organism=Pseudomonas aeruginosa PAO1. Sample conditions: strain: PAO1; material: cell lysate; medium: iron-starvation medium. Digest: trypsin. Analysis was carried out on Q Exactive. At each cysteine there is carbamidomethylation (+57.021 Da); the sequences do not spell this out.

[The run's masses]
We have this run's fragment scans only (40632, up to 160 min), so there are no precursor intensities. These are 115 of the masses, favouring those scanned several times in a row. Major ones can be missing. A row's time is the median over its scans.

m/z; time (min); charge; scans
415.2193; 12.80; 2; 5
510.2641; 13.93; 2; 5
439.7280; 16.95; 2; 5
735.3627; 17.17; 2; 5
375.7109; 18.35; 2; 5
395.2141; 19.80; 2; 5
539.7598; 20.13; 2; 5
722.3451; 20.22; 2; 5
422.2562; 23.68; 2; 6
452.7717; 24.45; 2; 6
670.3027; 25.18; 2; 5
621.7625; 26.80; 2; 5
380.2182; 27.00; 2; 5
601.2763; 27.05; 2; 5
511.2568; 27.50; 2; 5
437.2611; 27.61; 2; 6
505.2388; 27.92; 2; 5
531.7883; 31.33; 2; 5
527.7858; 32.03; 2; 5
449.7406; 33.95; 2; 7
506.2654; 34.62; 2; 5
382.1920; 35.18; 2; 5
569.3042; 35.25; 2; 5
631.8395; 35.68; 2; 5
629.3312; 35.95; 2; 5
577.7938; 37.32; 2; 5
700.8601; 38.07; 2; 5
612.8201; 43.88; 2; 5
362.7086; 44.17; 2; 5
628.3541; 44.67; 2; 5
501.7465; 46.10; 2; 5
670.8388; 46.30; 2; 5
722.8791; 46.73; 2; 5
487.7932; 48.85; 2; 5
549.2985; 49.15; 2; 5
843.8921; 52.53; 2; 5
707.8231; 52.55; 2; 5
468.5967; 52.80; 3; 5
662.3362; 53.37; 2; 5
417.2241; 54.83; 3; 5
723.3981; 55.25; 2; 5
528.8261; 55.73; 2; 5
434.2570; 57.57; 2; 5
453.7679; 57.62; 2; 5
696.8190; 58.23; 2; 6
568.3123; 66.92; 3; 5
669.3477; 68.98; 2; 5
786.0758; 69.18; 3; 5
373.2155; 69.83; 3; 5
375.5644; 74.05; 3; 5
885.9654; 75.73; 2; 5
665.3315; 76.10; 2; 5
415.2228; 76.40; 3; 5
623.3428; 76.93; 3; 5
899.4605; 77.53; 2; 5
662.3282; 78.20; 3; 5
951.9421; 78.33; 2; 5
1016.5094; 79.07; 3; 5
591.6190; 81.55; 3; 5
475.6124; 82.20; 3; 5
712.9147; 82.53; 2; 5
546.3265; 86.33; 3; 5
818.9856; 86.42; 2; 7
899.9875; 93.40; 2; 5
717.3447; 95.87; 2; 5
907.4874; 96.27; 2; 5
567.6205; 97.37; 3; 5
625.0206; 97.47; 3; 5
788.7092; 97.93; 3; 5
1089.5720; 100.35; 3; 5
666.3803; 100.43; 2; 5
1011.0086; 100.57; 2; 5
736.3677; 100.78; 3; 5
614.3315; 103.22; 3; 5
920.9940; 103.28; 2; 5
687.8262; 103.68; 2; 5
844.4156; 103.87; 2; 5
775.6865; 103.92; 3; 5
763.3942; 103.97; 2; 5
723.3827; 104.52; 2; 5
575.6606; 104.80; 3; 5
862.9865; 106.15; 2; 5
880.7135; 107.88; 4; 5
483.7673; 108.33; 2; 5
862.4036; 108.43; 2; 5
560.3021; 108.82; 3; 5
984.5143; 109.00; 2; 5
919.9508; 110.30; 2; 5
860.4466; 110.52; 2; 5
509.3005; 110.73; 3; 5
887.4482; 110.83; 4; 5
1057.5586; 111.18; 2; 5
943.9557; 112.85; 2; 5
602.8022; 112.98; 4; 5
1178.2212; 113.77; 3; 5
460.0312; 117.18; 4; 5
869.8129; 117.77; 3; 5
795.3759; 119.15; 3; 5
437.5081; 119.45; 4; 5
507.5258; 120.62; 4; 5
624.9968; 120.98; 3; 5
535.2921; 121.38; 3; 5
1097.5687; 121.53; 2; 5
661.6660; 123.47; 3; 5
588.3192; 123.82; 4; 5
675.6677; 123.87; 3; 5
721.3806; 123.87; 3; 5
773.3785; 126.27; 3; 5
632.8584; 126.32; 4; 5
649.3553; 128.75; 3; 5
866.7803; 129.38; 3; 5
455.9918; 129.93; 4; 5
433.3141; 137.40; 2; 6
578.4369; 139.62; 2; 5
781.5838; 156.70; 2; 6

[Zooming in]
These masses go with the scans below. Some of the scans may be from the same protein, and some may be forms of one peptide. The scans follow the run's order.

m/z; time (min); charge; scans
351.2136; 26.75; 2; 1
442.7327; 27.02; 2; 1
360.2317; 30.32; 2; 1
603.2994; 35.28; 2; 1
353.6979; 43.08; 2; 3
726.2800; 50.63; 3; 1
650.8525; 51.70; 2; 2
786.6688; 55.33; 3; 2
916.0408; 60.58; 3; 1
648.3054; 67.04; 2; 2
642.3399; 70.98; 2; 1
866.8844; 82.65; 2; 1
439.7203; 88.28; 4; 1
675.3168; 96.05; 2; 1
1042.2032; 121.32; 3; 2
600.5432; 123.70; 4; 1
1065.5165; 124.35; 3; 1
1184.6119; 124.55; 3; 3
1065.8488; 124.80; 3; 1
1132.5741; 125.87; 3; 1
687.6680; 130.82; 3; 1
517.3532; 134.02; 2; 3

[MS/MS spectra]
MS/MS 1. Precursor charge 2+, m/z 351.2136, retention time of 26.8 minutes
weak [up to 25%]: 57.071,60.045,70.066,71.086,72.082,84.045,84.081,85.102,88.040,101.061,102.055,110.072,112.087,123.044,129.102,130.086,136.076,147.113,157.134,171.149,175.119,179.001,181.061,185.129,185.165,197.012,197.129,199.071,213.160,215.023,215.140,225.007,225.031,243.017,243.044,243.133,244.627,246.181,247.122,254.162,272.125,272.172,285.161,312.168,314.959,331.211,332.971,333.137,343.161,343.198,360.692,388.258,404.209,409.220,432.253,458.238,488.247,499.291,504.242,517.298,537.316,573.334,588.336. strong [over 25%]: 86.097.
Candidate sequences:
1) LAEAAVK: 98%
Protein: Exotoxin A regulatory protein (toxR, P09852)
Marked peaks:
  147.113 y1
  246.181 y2
  388.258 y4
  517.298 y5
  588.336 y6
  185.129 b2
  129.102 y1-H2O
  130.086 y1-NH3
  499.291 y5-H2O
  157.134 a2
  272.125 internal AEA
  343.161 internal AEAA
  72.082 imm V
  84.045 imm E-H2O
  84.081 imm K-NH3
  86.097 imm L/I
  102.055 imm E

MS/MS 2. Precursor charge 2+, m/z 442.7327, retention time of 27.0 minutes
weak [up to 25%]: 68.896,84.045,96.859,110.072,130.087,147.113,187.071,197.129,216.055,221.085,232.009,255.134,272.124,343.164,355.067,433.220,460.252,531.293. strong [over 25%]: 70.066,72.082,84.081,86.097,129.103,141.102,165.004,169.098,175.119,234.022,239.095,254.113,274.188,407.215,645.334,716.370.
Candidate sequences:
1) APANAADVR: 99%
Protein: UDP-glucose:(Heptosyl) LPS alpha 1,3-glucosyltransferase WaaG (waaG, Q9HUF6)
Marked peaks:
  175.119 y1
  274.188 y2
  460.252 y4
  531.293 y5
  645.334 y6
  716.370 y7
  407.215 y8++
  169.098 b2
  141.102 a2
  187.071 internal AD
  70.066 imm P
  72.082 imm V

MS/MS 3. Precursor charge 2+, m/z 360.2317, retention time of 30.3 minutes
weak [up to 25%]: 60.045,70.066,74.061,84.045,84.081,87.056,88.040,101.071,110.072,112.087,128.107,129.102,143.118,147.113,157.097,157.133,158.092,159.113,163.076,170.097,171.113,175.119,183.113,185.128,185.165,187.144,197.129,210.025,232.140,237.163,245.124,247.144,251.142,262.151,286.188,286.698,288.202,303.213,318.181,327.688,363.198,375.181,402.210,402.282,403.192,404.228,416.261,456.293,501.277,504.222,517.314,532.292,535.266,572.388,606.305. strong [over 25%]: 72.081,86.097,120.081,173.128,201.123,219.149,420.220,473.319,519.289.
Candidate sequences: none found

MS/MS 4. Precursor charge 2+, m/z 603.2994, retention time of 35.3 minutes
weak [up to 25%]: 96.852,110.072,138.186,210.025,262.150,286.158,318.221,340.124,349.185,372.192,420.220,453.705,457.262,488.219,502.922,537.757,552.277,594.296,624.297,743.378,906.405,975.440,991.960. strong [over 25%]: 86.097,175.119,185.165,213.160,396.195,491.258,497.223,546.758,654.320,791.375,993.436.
Candidate sequences:
1) IVSDHYAASSR: 99%
Protein: SnoaL-like domain-containing protein (PA1817, Q9I2S8)
Marked peaks:
  175.119 y1
  262.150 y2
  349.185 y3
  420.220 y4
  491.258 y5
  654.320 y6
  791.375 y7
  396.195 y7++
  906.405 y8
  453.705 y8++
  993.436 y9
  497.223 y9++
  546.758 y10++
  213.160 b2
  552.277 b5
  975.440 y9-H2O
  488.219 y9-H2O++
  537.757 y10-H2O++
  185.165 a2
  594.296 p-H2O++
  340.124 internal SDH
  86.097 imm L/I
  110.072 imm H

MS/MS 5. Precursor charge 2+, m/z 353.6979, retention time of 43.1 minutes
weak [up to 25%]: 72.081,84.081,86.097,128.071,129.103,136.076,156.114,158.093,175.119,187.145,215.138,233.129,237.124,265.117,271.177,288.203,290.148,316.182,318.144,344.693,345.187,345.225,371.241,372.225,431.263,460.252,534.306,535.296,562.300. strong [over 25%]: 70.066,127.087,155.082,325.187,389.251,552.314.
Candidate sequences: no confident match

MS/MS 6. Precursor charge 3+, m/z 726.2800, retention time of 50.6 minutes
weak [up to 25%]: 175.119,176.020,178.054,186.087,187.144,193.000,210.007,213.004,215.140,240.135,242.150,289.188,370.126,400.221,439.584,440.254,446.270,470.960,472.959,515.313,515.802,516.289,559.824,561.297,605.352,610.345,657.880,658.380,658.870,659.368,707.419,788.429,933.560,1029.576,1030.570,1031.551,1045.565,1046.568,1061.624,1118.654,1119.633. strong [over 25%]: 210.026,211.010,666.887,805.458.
Candidate sequences: unassigned

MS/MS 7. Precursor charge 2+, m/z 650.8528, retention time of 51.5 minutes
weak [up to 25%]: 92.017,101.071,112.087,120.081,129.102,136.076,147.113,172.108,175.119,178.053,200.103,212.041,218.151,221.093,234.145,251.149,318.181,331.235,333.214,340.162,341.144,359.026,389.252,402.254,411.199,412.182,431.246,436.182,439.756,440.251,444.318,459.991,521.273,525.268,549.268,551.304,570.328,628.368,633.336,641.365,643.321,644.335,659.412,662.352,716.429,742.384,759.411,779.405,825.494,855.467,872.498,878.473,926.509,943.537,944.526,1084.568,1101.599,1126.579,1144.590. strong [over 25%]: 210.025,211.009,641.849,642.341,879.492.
Candidate sequences:
1) QASAAIVEEARR: 99%
Protein: Peptidase inhibitor I78 family protein (PA1969, Q9I2D5)
Marked peaks:
  175.119 y1
  402.254 y3
  759.411 y6
  872.498 y7
  943.537 y8
  1101.599 y10
  551.304 y10++
  200.103 b2
  641.365 b7
  1126.579 b11
  643.321 y5-NH3
  742.384 y6-NH3
  855.467 y7-NH3
  926.509 y8-NH3
  1084.568 y10-NH3
  340.162 b4-H2O
  341.144 b4-NH3
  411.199 b5-H2O
  412.182 b5-NH3
  525.268 b6-NH3
  101.071 a1
  172.108 a2
  641.849 p-H2O++
  642.341 p-NH3++
  112.087 imm R-NH3

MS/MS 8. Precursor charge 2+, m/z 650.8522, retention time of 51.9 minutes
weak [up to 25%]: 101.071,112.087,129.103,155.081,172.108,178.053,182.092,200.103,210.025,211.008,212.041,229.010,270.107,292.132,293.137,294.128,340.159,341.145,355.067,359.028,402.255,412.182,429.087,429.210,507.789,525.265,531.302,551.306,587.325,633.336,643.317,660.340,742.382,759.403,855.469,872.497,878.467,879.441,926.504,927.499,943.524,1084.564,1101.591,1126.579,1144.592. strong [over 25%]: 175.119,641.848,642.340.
The same precursor as scan 7 and at about the same time. Recurring here: that scan's b11, y1, y3, y6, y7, y8, y10 and y10++.
Candidate sequences:
1) QASAAIVEEARR: 99%
Protein: Peptidase inhibitor I78 family protein (PA1969, Q9I2D5)
Marked peaks:
  175.119 y1
  402.255 y3
  531.302 y4
  660.340 y5
  759.403 y6
  872.497 y7
  943.524 y8
  507.789 y9++
  1101.591 y10
  551.306 y10++
  200.103 b2
  429.210 b5
  1126.579 b11
  643.317 y5-NH3
  742.382 y6-NH3
  855.469 y7-NH3
  926.504 y8-NH3
  1084.564 y10-NH3
  182.092 b2-H2O
  270.107 b3-NH3
  340.159 b4-H2O
  341.145 b4-NH3
  412.182 b5-NH3
  525.265 b6-NH3
  101.071 a1
  172.108 a2
  641.848 p-H2O++
  642.340 p-NH3++
  112.087 imm R-NH3

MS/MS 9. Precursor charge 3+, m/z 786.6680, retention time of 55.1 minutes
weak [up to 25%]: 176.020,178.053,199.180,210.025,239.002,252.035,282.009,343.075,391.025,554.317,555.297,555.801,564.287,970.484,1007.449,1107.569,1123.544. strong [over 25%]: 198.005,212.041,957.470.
Candidate sequences: none found

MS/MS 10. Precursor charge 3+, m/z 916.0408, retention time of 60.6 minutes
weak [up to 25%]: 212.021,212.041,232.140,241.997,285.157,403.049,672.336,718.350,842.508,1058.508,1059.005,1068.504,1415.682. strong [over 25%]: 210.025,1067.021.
Candidate sequences: unidentified

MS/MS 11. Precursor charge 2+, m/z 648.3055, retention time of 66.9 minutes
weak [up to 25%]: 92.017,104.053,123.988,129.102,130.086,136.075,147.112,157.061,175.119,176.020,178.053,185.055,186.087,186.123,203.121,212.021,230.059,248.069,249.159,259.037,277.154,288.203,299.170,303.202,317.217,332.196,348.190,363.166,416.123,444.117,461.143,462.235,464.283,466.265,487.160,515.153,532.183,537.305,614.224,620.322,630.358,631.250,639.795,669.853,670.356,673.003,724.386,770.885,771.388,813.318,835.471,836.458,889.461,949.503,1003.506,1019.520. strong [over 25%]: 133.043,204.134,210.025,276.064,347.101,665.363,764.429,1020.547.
Candidate sequences:
1) CDANAVQAYVGK: 99%
Protein: Peptidase inhibitor I78 family protein (PA1969, Q9I2D5)
Marked peaks:
  147.112 y1
  204.134 y2
  303.202 y3
  466.265 y4
  537.305 y5
  665.363 y6
  764.429 y7
  835.471 y8
  949.503 y9
  1020.547 y10
  276.064 b2
  347.101 b3
  461.143 b4
  532.183 b5
  631.250 b6
  129.102 y1-H2O
  130.086 y1-NH3
  186.123 y2-H2O
  1003.506 y10-NH3
  444.117 b4-NH3
  515.153 b5-NH3
  614.224 b6-NH3
  813.318 b8-NH3
  133.043 a1
  248.069 a2
  639.795 p-NH3++
  186.087 internal AN
  299.170 internal AVQ
  363.166 internal QAY
  462.235 internal VQAY
  136.075 imm Y

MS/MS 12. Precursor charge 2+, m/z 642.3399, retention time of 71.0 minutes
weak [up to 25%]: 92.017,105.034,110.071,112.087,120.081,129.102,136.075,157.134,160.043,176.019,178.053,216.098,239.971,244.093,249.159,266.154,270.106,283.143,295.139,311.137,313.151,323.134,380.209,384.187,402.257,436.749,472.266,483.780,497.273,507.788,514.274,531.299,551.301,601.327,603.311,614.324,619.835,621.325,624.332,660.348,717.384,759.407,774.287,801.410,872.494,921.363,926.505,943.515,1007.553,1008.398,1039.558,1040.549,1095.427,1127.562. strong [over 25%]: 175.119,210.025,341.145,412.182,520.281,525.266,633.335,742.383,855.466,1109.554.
Compared with scan 8, the neutral mass is about 17.02 Da lighter. Shared peaks include scan 8's y1, y3, y4, y5, y6, y7, y9++ and y10++. Moved by the same mass: scan 8's b5 to 412.182, b11 to 1109.554.
Candidate sequences:
1) (pyro)-QASAAIVEEARR: 99%
Protein: Peptidase inhibitor I78 family protein (PA1969, Q9I2D5)
Marked peaks:
  175.119 y1
  402.257 y3
  531.299 y4
  660.348 y5
  759.407 y6
  380.209 y6++
  872.494 y7
  436.749 y7++
  472.266 y8++
  507.788 y9++
  551.301 y10++
  270.106 b3
  341.145 b4
  412.182 b5
  525.266 b6
  624.332 b7
  1109.554 b11
  514.274 y4-NH3
  742.383 y6-NH3
  855.466 y7-NH3
  926.505 y8-NH3
  323.134 b4-H2O
  313.151 a4
  384.187 a5
  497.273 a6
  633.335 p-H2O++
  112.087 imm R-NH3

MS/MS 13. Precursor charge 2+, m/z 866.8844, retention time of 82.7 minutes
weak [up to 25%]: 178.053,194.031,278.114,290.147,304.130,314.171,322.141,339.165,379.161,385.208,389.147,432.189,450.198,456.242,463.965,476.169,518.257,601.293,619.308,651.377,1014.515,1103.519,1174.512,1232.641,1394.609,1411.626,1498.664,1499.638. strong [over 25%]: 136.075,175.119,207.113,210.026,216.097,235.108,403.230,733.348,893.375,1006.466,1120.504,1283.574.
Candidate sequences:
1) AYSQYNLCNTDLDR: 99%
Protein: NAD-dependent malic enzyme (maeA, Q9HYD5)
Marked peaks:
  175.119 y1
  290.147 y2
  403.230 y3
  518.257 y4
  619.308 y5
  733.348 y6
  893.375 y7
  1006.466 y8
  1120.504 y9
  1283.574 y10
  1411.626 y11
  1498.664 y12
  235.108 b2
  322.141 b3
  450.198 b4
  601.293 y5-H2O
  1394.609 y11-NH3
  304.130 b3-H2O
  432.189 b4-H2O
  207.113 a2
  216.097 internal SQ
  278.114 internal YN
  379.161 internal YSQ
  136.075 imm Y

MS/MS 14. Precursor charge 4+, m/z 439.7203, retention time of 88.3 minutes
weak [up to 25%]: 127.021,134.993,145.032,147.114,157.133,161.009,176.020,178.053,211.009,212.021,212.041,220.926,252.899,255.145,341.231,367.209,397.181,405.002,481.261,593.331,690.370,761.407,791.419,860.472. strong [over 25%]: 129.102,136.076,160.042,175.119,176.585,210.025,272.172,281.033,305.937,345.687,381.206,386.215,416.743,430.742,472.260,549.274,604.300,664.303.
Candidate sequences:
1) ALRPHDAVTMDYNPR: 99%
Protein: Peptidase inhibitor I78 family protein (PA1969, Q9I2D5)
Marked peaks:
  175.119 y1
  272.172 y2
  386.215 y3
  549.274 y4
  664.303 y5
  341.231 b3
  690.370 b6
  345.687 b6++
  761.407 b7
  381.206 b7++
  860.472 b8
  430.742 b8++
  481.261 b9++
  604.300 b11++
  255.145 y2-NH3
  472.260 b9-H2O++
  157.133 a2
  136.076 imm Y

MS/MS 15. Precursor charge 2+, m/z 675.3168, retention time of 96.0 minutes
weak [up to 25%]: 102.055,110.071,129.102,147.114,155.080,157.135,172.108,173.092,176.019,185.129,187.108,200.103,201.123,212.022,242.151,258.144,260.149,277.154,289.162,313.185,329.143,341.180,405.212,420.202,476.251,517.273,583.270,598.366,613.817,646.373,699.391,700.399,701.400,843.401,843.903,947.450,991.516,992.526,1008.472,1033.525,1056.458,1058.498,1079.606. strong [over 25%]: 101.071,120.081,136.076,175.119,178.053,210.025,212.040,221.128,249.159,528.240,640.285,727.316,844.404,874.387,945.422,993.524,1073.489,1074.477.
Candidate sequences:
1) YLQAFSGYMNR: 99%
Protein: Homoserine O-succinyltransferase (metXS, P57714)
Marked peaks:
  175.119 y1
  289.162 y2
  420.202 y3
  583.270 y4
  640.285 y5
  727.316 y6
  874.387 y7
  945.422 y8
  1073.489 y9
  277.154 b2
  405.212 b3
  476.251 b4
  1056.458 y9-NH3
  528.240 y9-H2O++
  249.159 a2
  172.108 internal QA-CO
  200.103 internal QA
  242.151 internal LQ
  313.185 internal LQA
  101.071 imm Q
  120.081 imm F
  136.076 imm Y

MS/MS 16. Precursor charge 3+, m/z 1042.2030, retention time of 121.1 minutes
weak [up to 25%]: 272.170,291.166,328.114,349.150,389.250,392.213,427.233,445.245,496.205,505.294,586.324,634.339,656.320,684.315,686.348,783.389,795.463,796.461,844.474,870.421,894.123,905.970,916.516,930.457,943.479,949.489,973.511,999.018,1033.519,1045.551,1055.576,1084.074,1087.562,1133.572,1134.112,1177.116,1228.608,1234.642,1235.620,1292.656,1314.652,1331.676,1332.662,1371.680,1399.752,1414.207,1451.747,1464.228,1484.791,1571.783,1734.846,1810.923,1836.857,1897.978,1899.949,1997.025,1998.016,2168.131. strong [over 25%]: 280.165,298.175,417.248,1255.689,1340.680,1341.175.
Candidate sequences:
1) PTVFPDDSVGLVSPQTLHFNEPLELTSGK: 99%
Protein: Homoserine O-succinyltransferase (metXS, P57714)
Marked peaks:
  291.166 y3
  392.213 y4
  505.294 y5
  634.339 y6
  844.474 y8
  973.511 y9
  1087.562 y10
  1234.642 y11
  1371.680 y12
  686.348 y12++
  1484.791 y13
  1810.923 y16
  905.970 y16++
  1897.978 y17
  949.489 y17++
  1997.025 y18
  999.018 y18++
  1055.576 y19++
  1084.074 y20++
  1177.116 y22++
  1340.680 y25++
  1414.207 y26++
  298.175 b3
  445.245 b4
  1314.652 b13
  1331.676 y25-H2O++
  280.165 b3-H2O
  427.233 b4-H2O
  417.248 a4
  328.114 internal PDD
  1341.175 y25++ isotope
  1998.016 y18 isotope
Likely also present: NAYYGDGSPIEAEVLDTIR/2 at m/z 1042.00, with b3 349.150, y3 389.250, y9 1045.551, y11 1255.689, y15 1571.783, y16 1734.846

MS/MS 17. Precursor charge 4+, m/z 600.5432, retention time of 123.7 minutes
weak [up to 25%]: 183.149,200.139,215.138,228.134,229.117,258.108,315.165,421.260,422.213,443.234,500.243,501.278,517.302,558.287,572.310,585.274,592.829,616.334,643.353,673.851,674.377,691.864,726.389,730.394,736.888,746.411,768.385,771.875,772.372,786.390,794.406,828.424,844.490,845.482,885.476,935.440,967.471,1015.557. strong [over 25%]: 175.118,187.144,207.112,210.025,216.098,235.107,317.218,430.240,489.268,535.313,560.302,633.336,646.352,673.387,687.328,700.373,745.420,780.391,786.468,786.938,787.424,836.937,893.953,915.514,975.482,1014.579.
Candidate sequences:
1) AYSQYNLCNTDLDRHIFLR: 99%
Protein: NAD-dependent malic enzyme (maeA, Q9HYD5)
Marked peaks:
  175.118 y1
  421.260 y6++
  535.313 y8++
  592.829 y9++
  643.353 y10++
  700.373 y11++
  780.391 y12++
  836.937 y13++
  558.287 y13+++
  893.953 y14++
  975.482 y15++
  235.107 b2
  691.864 y11-NH3++
  771.875 y12-NH3++
  828.424 y13-NH3++
  207.112 a2
  500.243 internal DLDR
  772.372 y12-NH3++ isotope

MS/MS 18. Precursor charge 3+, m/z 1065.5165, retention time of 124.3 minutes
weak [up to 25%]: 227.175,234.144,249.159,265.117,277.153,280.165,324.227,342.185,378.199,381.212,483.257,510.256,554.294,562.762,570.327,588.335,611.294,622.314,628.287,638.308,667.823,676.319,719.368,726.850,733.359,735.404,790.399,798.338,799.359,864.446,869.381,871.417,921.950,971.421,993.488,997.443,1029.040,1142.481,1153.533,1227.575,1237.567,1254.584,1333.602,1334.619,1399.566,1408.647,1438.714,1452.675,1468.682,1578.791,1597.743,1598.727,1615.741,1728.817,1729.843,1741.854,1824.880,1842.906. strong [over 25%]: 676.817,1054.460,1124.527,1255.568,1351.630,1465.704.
Candidate sequences:
1) LLEEHLEEMMPIIYTPTVGQACQEFSK picked at isotope +1: 99%
Protein: NAD-dependent malic enzyme (maeA, Q9HYD5)
Marked peaks:
  234.144 y2
  381.212 y3
  510.256 y4
  638.308 y5
  798.338 y6
  869.381 y7
  997.443 y8
  1054.460 y9
  1153.533 y10
  1254.584 y11
  1351.630 y12
  676.319 y12++
  1452.675 y13
  726.850 y13++
  1615.741 y14
  1728.817 y15
  227.175 b2
  622.314 b5
  735.404 b6
  864.446 b7
  993.488 b8
  1124.527 b9
  562.762 b9++
  1255.568 b10
  628.287 b10++
  676.817 b11++
  1465.704 b12
  733.359 b12++
  1578.791 b13
  1741.854 b14
  871.417 b14++
  1842.906 b15
  921.950 b15++
  1333.602 y12-H2O
  1597.743 y14-H2O
  1598.727 y14-NH3
  799.359 y14-H2O++
  1237.567 b10-H2O
  1334.619 b11-H2O
  1824.880 b15-H2O
  1227.575 a10
  249.159 internal IY-CO
  265.117 internal YT
  277.153 internal IY
  324.227 internal PII
  342.185 internal MPI
  378.199 internal IYT
  483.257 internal PTVGQ
  554.294 internal PTVGQA
  588.335 internal PIIYT

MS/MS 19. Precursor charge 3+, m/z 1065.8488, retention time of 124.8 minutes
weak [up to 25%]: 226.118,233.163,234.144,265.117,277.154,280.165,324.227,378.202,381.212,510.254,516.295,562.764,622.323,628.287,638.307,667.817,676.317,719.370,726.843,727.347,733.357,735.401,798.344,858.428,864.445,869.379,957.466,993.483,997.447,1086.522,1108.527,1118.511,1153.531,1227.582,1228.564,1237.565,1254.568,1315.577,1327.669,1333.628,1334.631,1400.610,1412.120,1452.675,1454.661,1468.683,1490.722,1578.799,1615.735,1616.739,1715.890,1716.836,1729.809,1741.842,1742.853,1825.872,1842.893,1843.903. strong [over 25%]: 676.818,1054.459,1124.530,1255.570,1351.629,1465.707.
Candidate sequences:
1) LLEEHLEEMMPIIYTPTVGQACQEFSK picked at isotope +2: 99%
Protein: NAD-dependent malic enzyme (maeA, Q9HYD5)
Marked peaks:
  234.144 y2
  381.212 y3
  510.254 y4
  638.307 y5
  798.344 y6
  869.379 y7
  997.447 y8
  1054.459 y9
  1153.531 y10
  1254.568 y11
  1351.629 y12
  676.317 y12++
  1452.675 y13
  726.843 y13++
  1615.735 y14
  622.323 b5
  735.401 b6
  864.445 b7
  993.483 b8
  1124.530 b9
  562.764 b9++
  1255.570 b10
  628.287 b10++
  676.818 b11++
  1465.707 b12
  733.357 b12++
  1578.799 b13
  1741.842 b14
  1842.893 b15
  1333.628 y12-H2O
  1237.565 b10-H2O
  1334.631 b11-H2O
  667.817 b11-H2O++
  265.117 internal YT
  277.154 internal IY
  324.227 internal PII
  378.202 internal IYT
  727.347 y13++ isotope
  1616.739 y14 isotope
  1742.853 b14 isotope
  1843.903 b15 isotope

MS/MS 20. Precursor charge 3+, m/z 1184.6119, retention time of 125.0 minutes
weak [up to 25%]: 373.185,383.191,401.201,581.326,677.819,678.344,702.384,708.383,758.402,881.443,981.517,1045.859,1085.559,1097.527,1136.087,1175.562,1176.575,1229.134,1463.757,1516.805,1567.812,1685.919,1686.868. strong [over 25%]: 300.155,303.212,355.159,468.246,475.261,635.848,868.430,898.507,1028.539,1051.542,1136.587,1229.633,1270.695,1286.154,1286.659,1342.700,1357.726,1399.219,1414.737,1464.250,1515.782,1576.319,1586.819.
Candidate sequences:
1) VEATPQEILNWTDGQALVATGSPFQPVQVGDKR: 99%
Protein: NAD-dependent malic enzyme (maeA, Q9HYD5)
Marked peaks:
  303.212 y2
  475.261 y4
  702.384 y6
  898.507 y8
  1270.695 y11
  635.848 y11++
  1357.726 y12
  1414.737 y13
  1515.782 y14
  758.402 y14++
  1586.819 y15
  1685.919 y16
  1085.559 y21++
  1136.087 y22++
  1229.134 y23++
  1286.154 y24++
  1342.700 y25++
  1399.219 y26++
  1463.757 y27++
  1576.319 y29++
  300.155 b3
  401.201 b4
  868.430 b8
  981.517 b9
  1567.812 y29-NH3++
  383.191 b4-H2O
  355.159 internal PQE
  373.185 internal PFQ
  468.246 internal PQEI
  581.326 internal PQEIL
  1136.587 y22++ isotope
  1229.633 y23++ isotope
  1286.659 y24++ isotope
  1464.250 y27++ isotope

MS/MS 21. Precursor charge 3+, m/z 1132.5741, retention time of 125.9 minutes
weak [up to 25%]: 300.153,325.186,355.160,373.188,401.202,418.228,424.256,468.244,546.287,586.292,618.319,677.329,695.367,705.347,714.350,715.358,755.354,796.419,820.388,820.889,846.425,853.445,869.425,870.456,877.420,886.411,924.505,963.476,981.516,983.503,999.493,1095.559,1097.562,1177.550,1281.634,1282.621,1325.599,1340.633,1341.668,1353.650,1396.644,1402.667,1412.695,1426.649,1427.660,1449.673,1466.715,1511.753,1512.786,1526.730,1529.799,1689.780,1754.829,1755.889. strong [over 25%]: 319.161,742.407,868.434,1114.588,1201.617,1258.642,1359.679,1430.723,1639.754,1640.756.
Compared with scan 20, this peptide measures about 156.11 Da lighter. Shared peaks include scan 20's b3, b4, b8 and b9. Shifted by that mass: that scan's y8 to 742.407 (y7 here), y11 to 1114.588 (y10 here), y12 to 1201.617 (y11 here), y13 to 1258.642 (y12 here), y14 to 1359.679 (y13 here).
Candidate sequences:
1) VEATPQEILNWTDGQALVATGSPFQPVQVGDK: 99%
Protein: NAD-dependent malic enzyme (maeA, Q9HYD5)
Marked peaks:
  319.161 y3
  418.228 y4
  546.287 y5
  742.407 y7
  870.456 y8
  1114.588 y10
  1201.617 y11
  1258.642 y12
  1359.679 y13
  1430.723 y14
  1529.799 y15
  300.153 b3
  401.202 b4
  755.354 b7
  868.434 b8
  981.516 b9
  1095.559 b10
  1281.634 b11
  853.445 y8-NH3
  1097.562 y10-NH3
  1341.668 y13-H2O
  1412.695 y14-H2O
  1512.786 y15-NH3
  325.186 internal QPV
  355.160 internal PQE
  373.188 internal PFQ
  424.256 internal PVQV
  468.244 internal PQEI
  695.367 internal PQEILN

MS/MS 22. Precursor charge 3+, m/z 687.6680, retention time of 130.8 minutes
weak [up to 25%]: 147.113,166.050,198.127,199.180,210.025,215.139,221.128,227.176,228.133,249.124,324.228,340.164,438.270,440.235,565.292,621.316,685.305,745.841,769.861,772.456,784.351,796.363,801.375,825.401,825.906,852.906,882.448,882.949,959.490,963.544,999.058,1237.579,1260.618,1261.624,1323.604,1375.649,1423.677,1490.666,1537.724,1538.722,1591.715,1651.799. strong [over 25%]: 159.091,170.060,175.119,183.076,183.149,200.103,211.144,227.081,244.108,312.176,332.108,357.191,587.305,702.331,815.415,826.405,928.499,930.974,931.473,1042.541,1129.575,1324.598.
Candidate sequences:
1) WGLLTDDMSNLLDFQHR: 99%
Protein: NAD-dependent malic enzyme (maeA, Q9HYD5)
Marked peaks:
  175.119 y1
  312.176 y2
  440.235 y3
  587.305 y4
  702.331 y5
  815.415 y6
  928.499 y7
  1042.541 y8
  1129.575 y9
  565.292 y9++
  1260.618 y10
  1375.649 y11
  1490.666 y12
  745.841 y12++
  1591.715 y13
  796.363 y13++
  852.906 y14++
  244.108 b2
  357.191 b3
  801.375 b7
  685.305 y5-NH3
  199.180 internal LL-CO
  215.139 internal LT
  227.176 internal LL
  228.133 internal NL
  332.108 internal TDD
  159.091 imm W
  1261.624 y10 isotope

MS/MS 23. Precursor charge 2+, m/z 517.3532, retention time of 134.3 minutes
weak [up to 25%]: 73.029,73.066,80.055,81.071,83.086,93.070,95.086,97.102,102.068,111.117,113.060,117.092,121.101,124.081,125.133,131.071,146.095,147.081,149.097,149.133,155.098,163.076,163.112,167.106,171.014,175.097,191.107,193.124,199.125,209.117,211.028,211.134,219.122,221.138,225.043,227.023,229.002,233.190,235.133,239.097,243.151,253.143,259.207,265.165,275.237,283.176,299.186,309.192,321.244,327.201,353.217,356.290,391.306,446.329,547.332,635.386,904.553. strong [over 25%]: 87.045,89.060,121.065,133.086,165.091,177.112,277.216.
Candidate sequences: unknown

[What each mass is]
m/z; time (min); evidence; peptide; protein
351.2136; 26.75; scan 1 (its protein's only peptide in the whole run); LAEAAVK; toxR (rests on one peptide)
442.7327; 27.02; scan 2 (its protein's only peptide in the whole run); APANAADVR; waaG (rests on one peptide)
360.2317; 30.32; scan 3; unknown; -
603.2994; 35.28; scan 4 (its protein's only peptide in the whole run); IVSDHYAASSR; SnoaL-like domain-containing protein (Q9I2S8) (rests on one peptide)
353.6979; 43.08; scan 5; unknown; -
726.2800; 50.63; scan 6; unknown; -
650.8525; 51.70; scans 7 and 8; QASAAIVEEARR; Peptidase inhibitor I78 family protein (Q9I2D5)
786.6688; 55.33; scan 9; unknown; -
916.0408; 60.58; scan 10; unknown; -
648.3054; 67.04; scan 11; CDANAVQAYVGK; Peptidase inhibitor I78 family protein (Q9I2D5)
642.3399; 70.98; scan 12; (pyro)-QASAAIVEEARR; Peptidase inhibitor I78 family protein (Q9I2D5)
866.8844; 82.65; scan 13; AYSQYNLCNTDLDR; maeA
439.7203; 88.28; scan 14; ALRPHDAVTMDYNPR; Peptidase inhibitor I78 family protein (Q9I2D5)
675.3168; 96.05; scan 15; YLQAFSGYMNR; metXS
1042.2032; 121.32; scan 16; PTVFPDDSVGLVSPQTLHFNEPLELTSGK; metXS
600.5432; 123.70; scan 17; AYSQYNLCNTDLDRHIFLR; maeA
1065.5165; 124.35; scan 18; LLEEHLEEMMPIIYTPTVGQACQEFSK picked at isotope +1; maeA
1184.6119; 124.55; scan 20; VEATPQEILNWTDGQALVATGSPFQPVQVGDKR; maeA
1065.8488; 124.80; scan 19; LLEEHLEEMMPIIYTPTVGQACQEFSK picked at isotope +2; maeA
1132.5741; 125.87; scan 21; VEATPQEILNWTDGQALVATGSPFQPVQVGDK; maeA
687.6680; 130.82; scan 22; WGLLTDDMSNLLDFQHR; maeA
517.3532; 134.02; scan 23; unknown; -

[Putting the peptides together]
- Scans 7, 8, 11, 12 and 14: 3 peptides of Peptidase inhibitor I78 family protein (PA1969, Q9I2D5). These scans cover residues 66-89 and 98-112 of its 130 residues.
- Scans 13, 17, 18, 19, 20, 21 and 22: 6 peptides of NAD-dependent malic enzyme (maeA, Q9HYD5). These scans cover residues 58-76, 89-115, 336-352 and 422-454 of its 564 residues.
- Scans 15 and 16: 2 peptides of Homoserine O-succinyltransferase (metXS, P57714). These scans cover residues 2-30 and 366-376 of its 379 residues.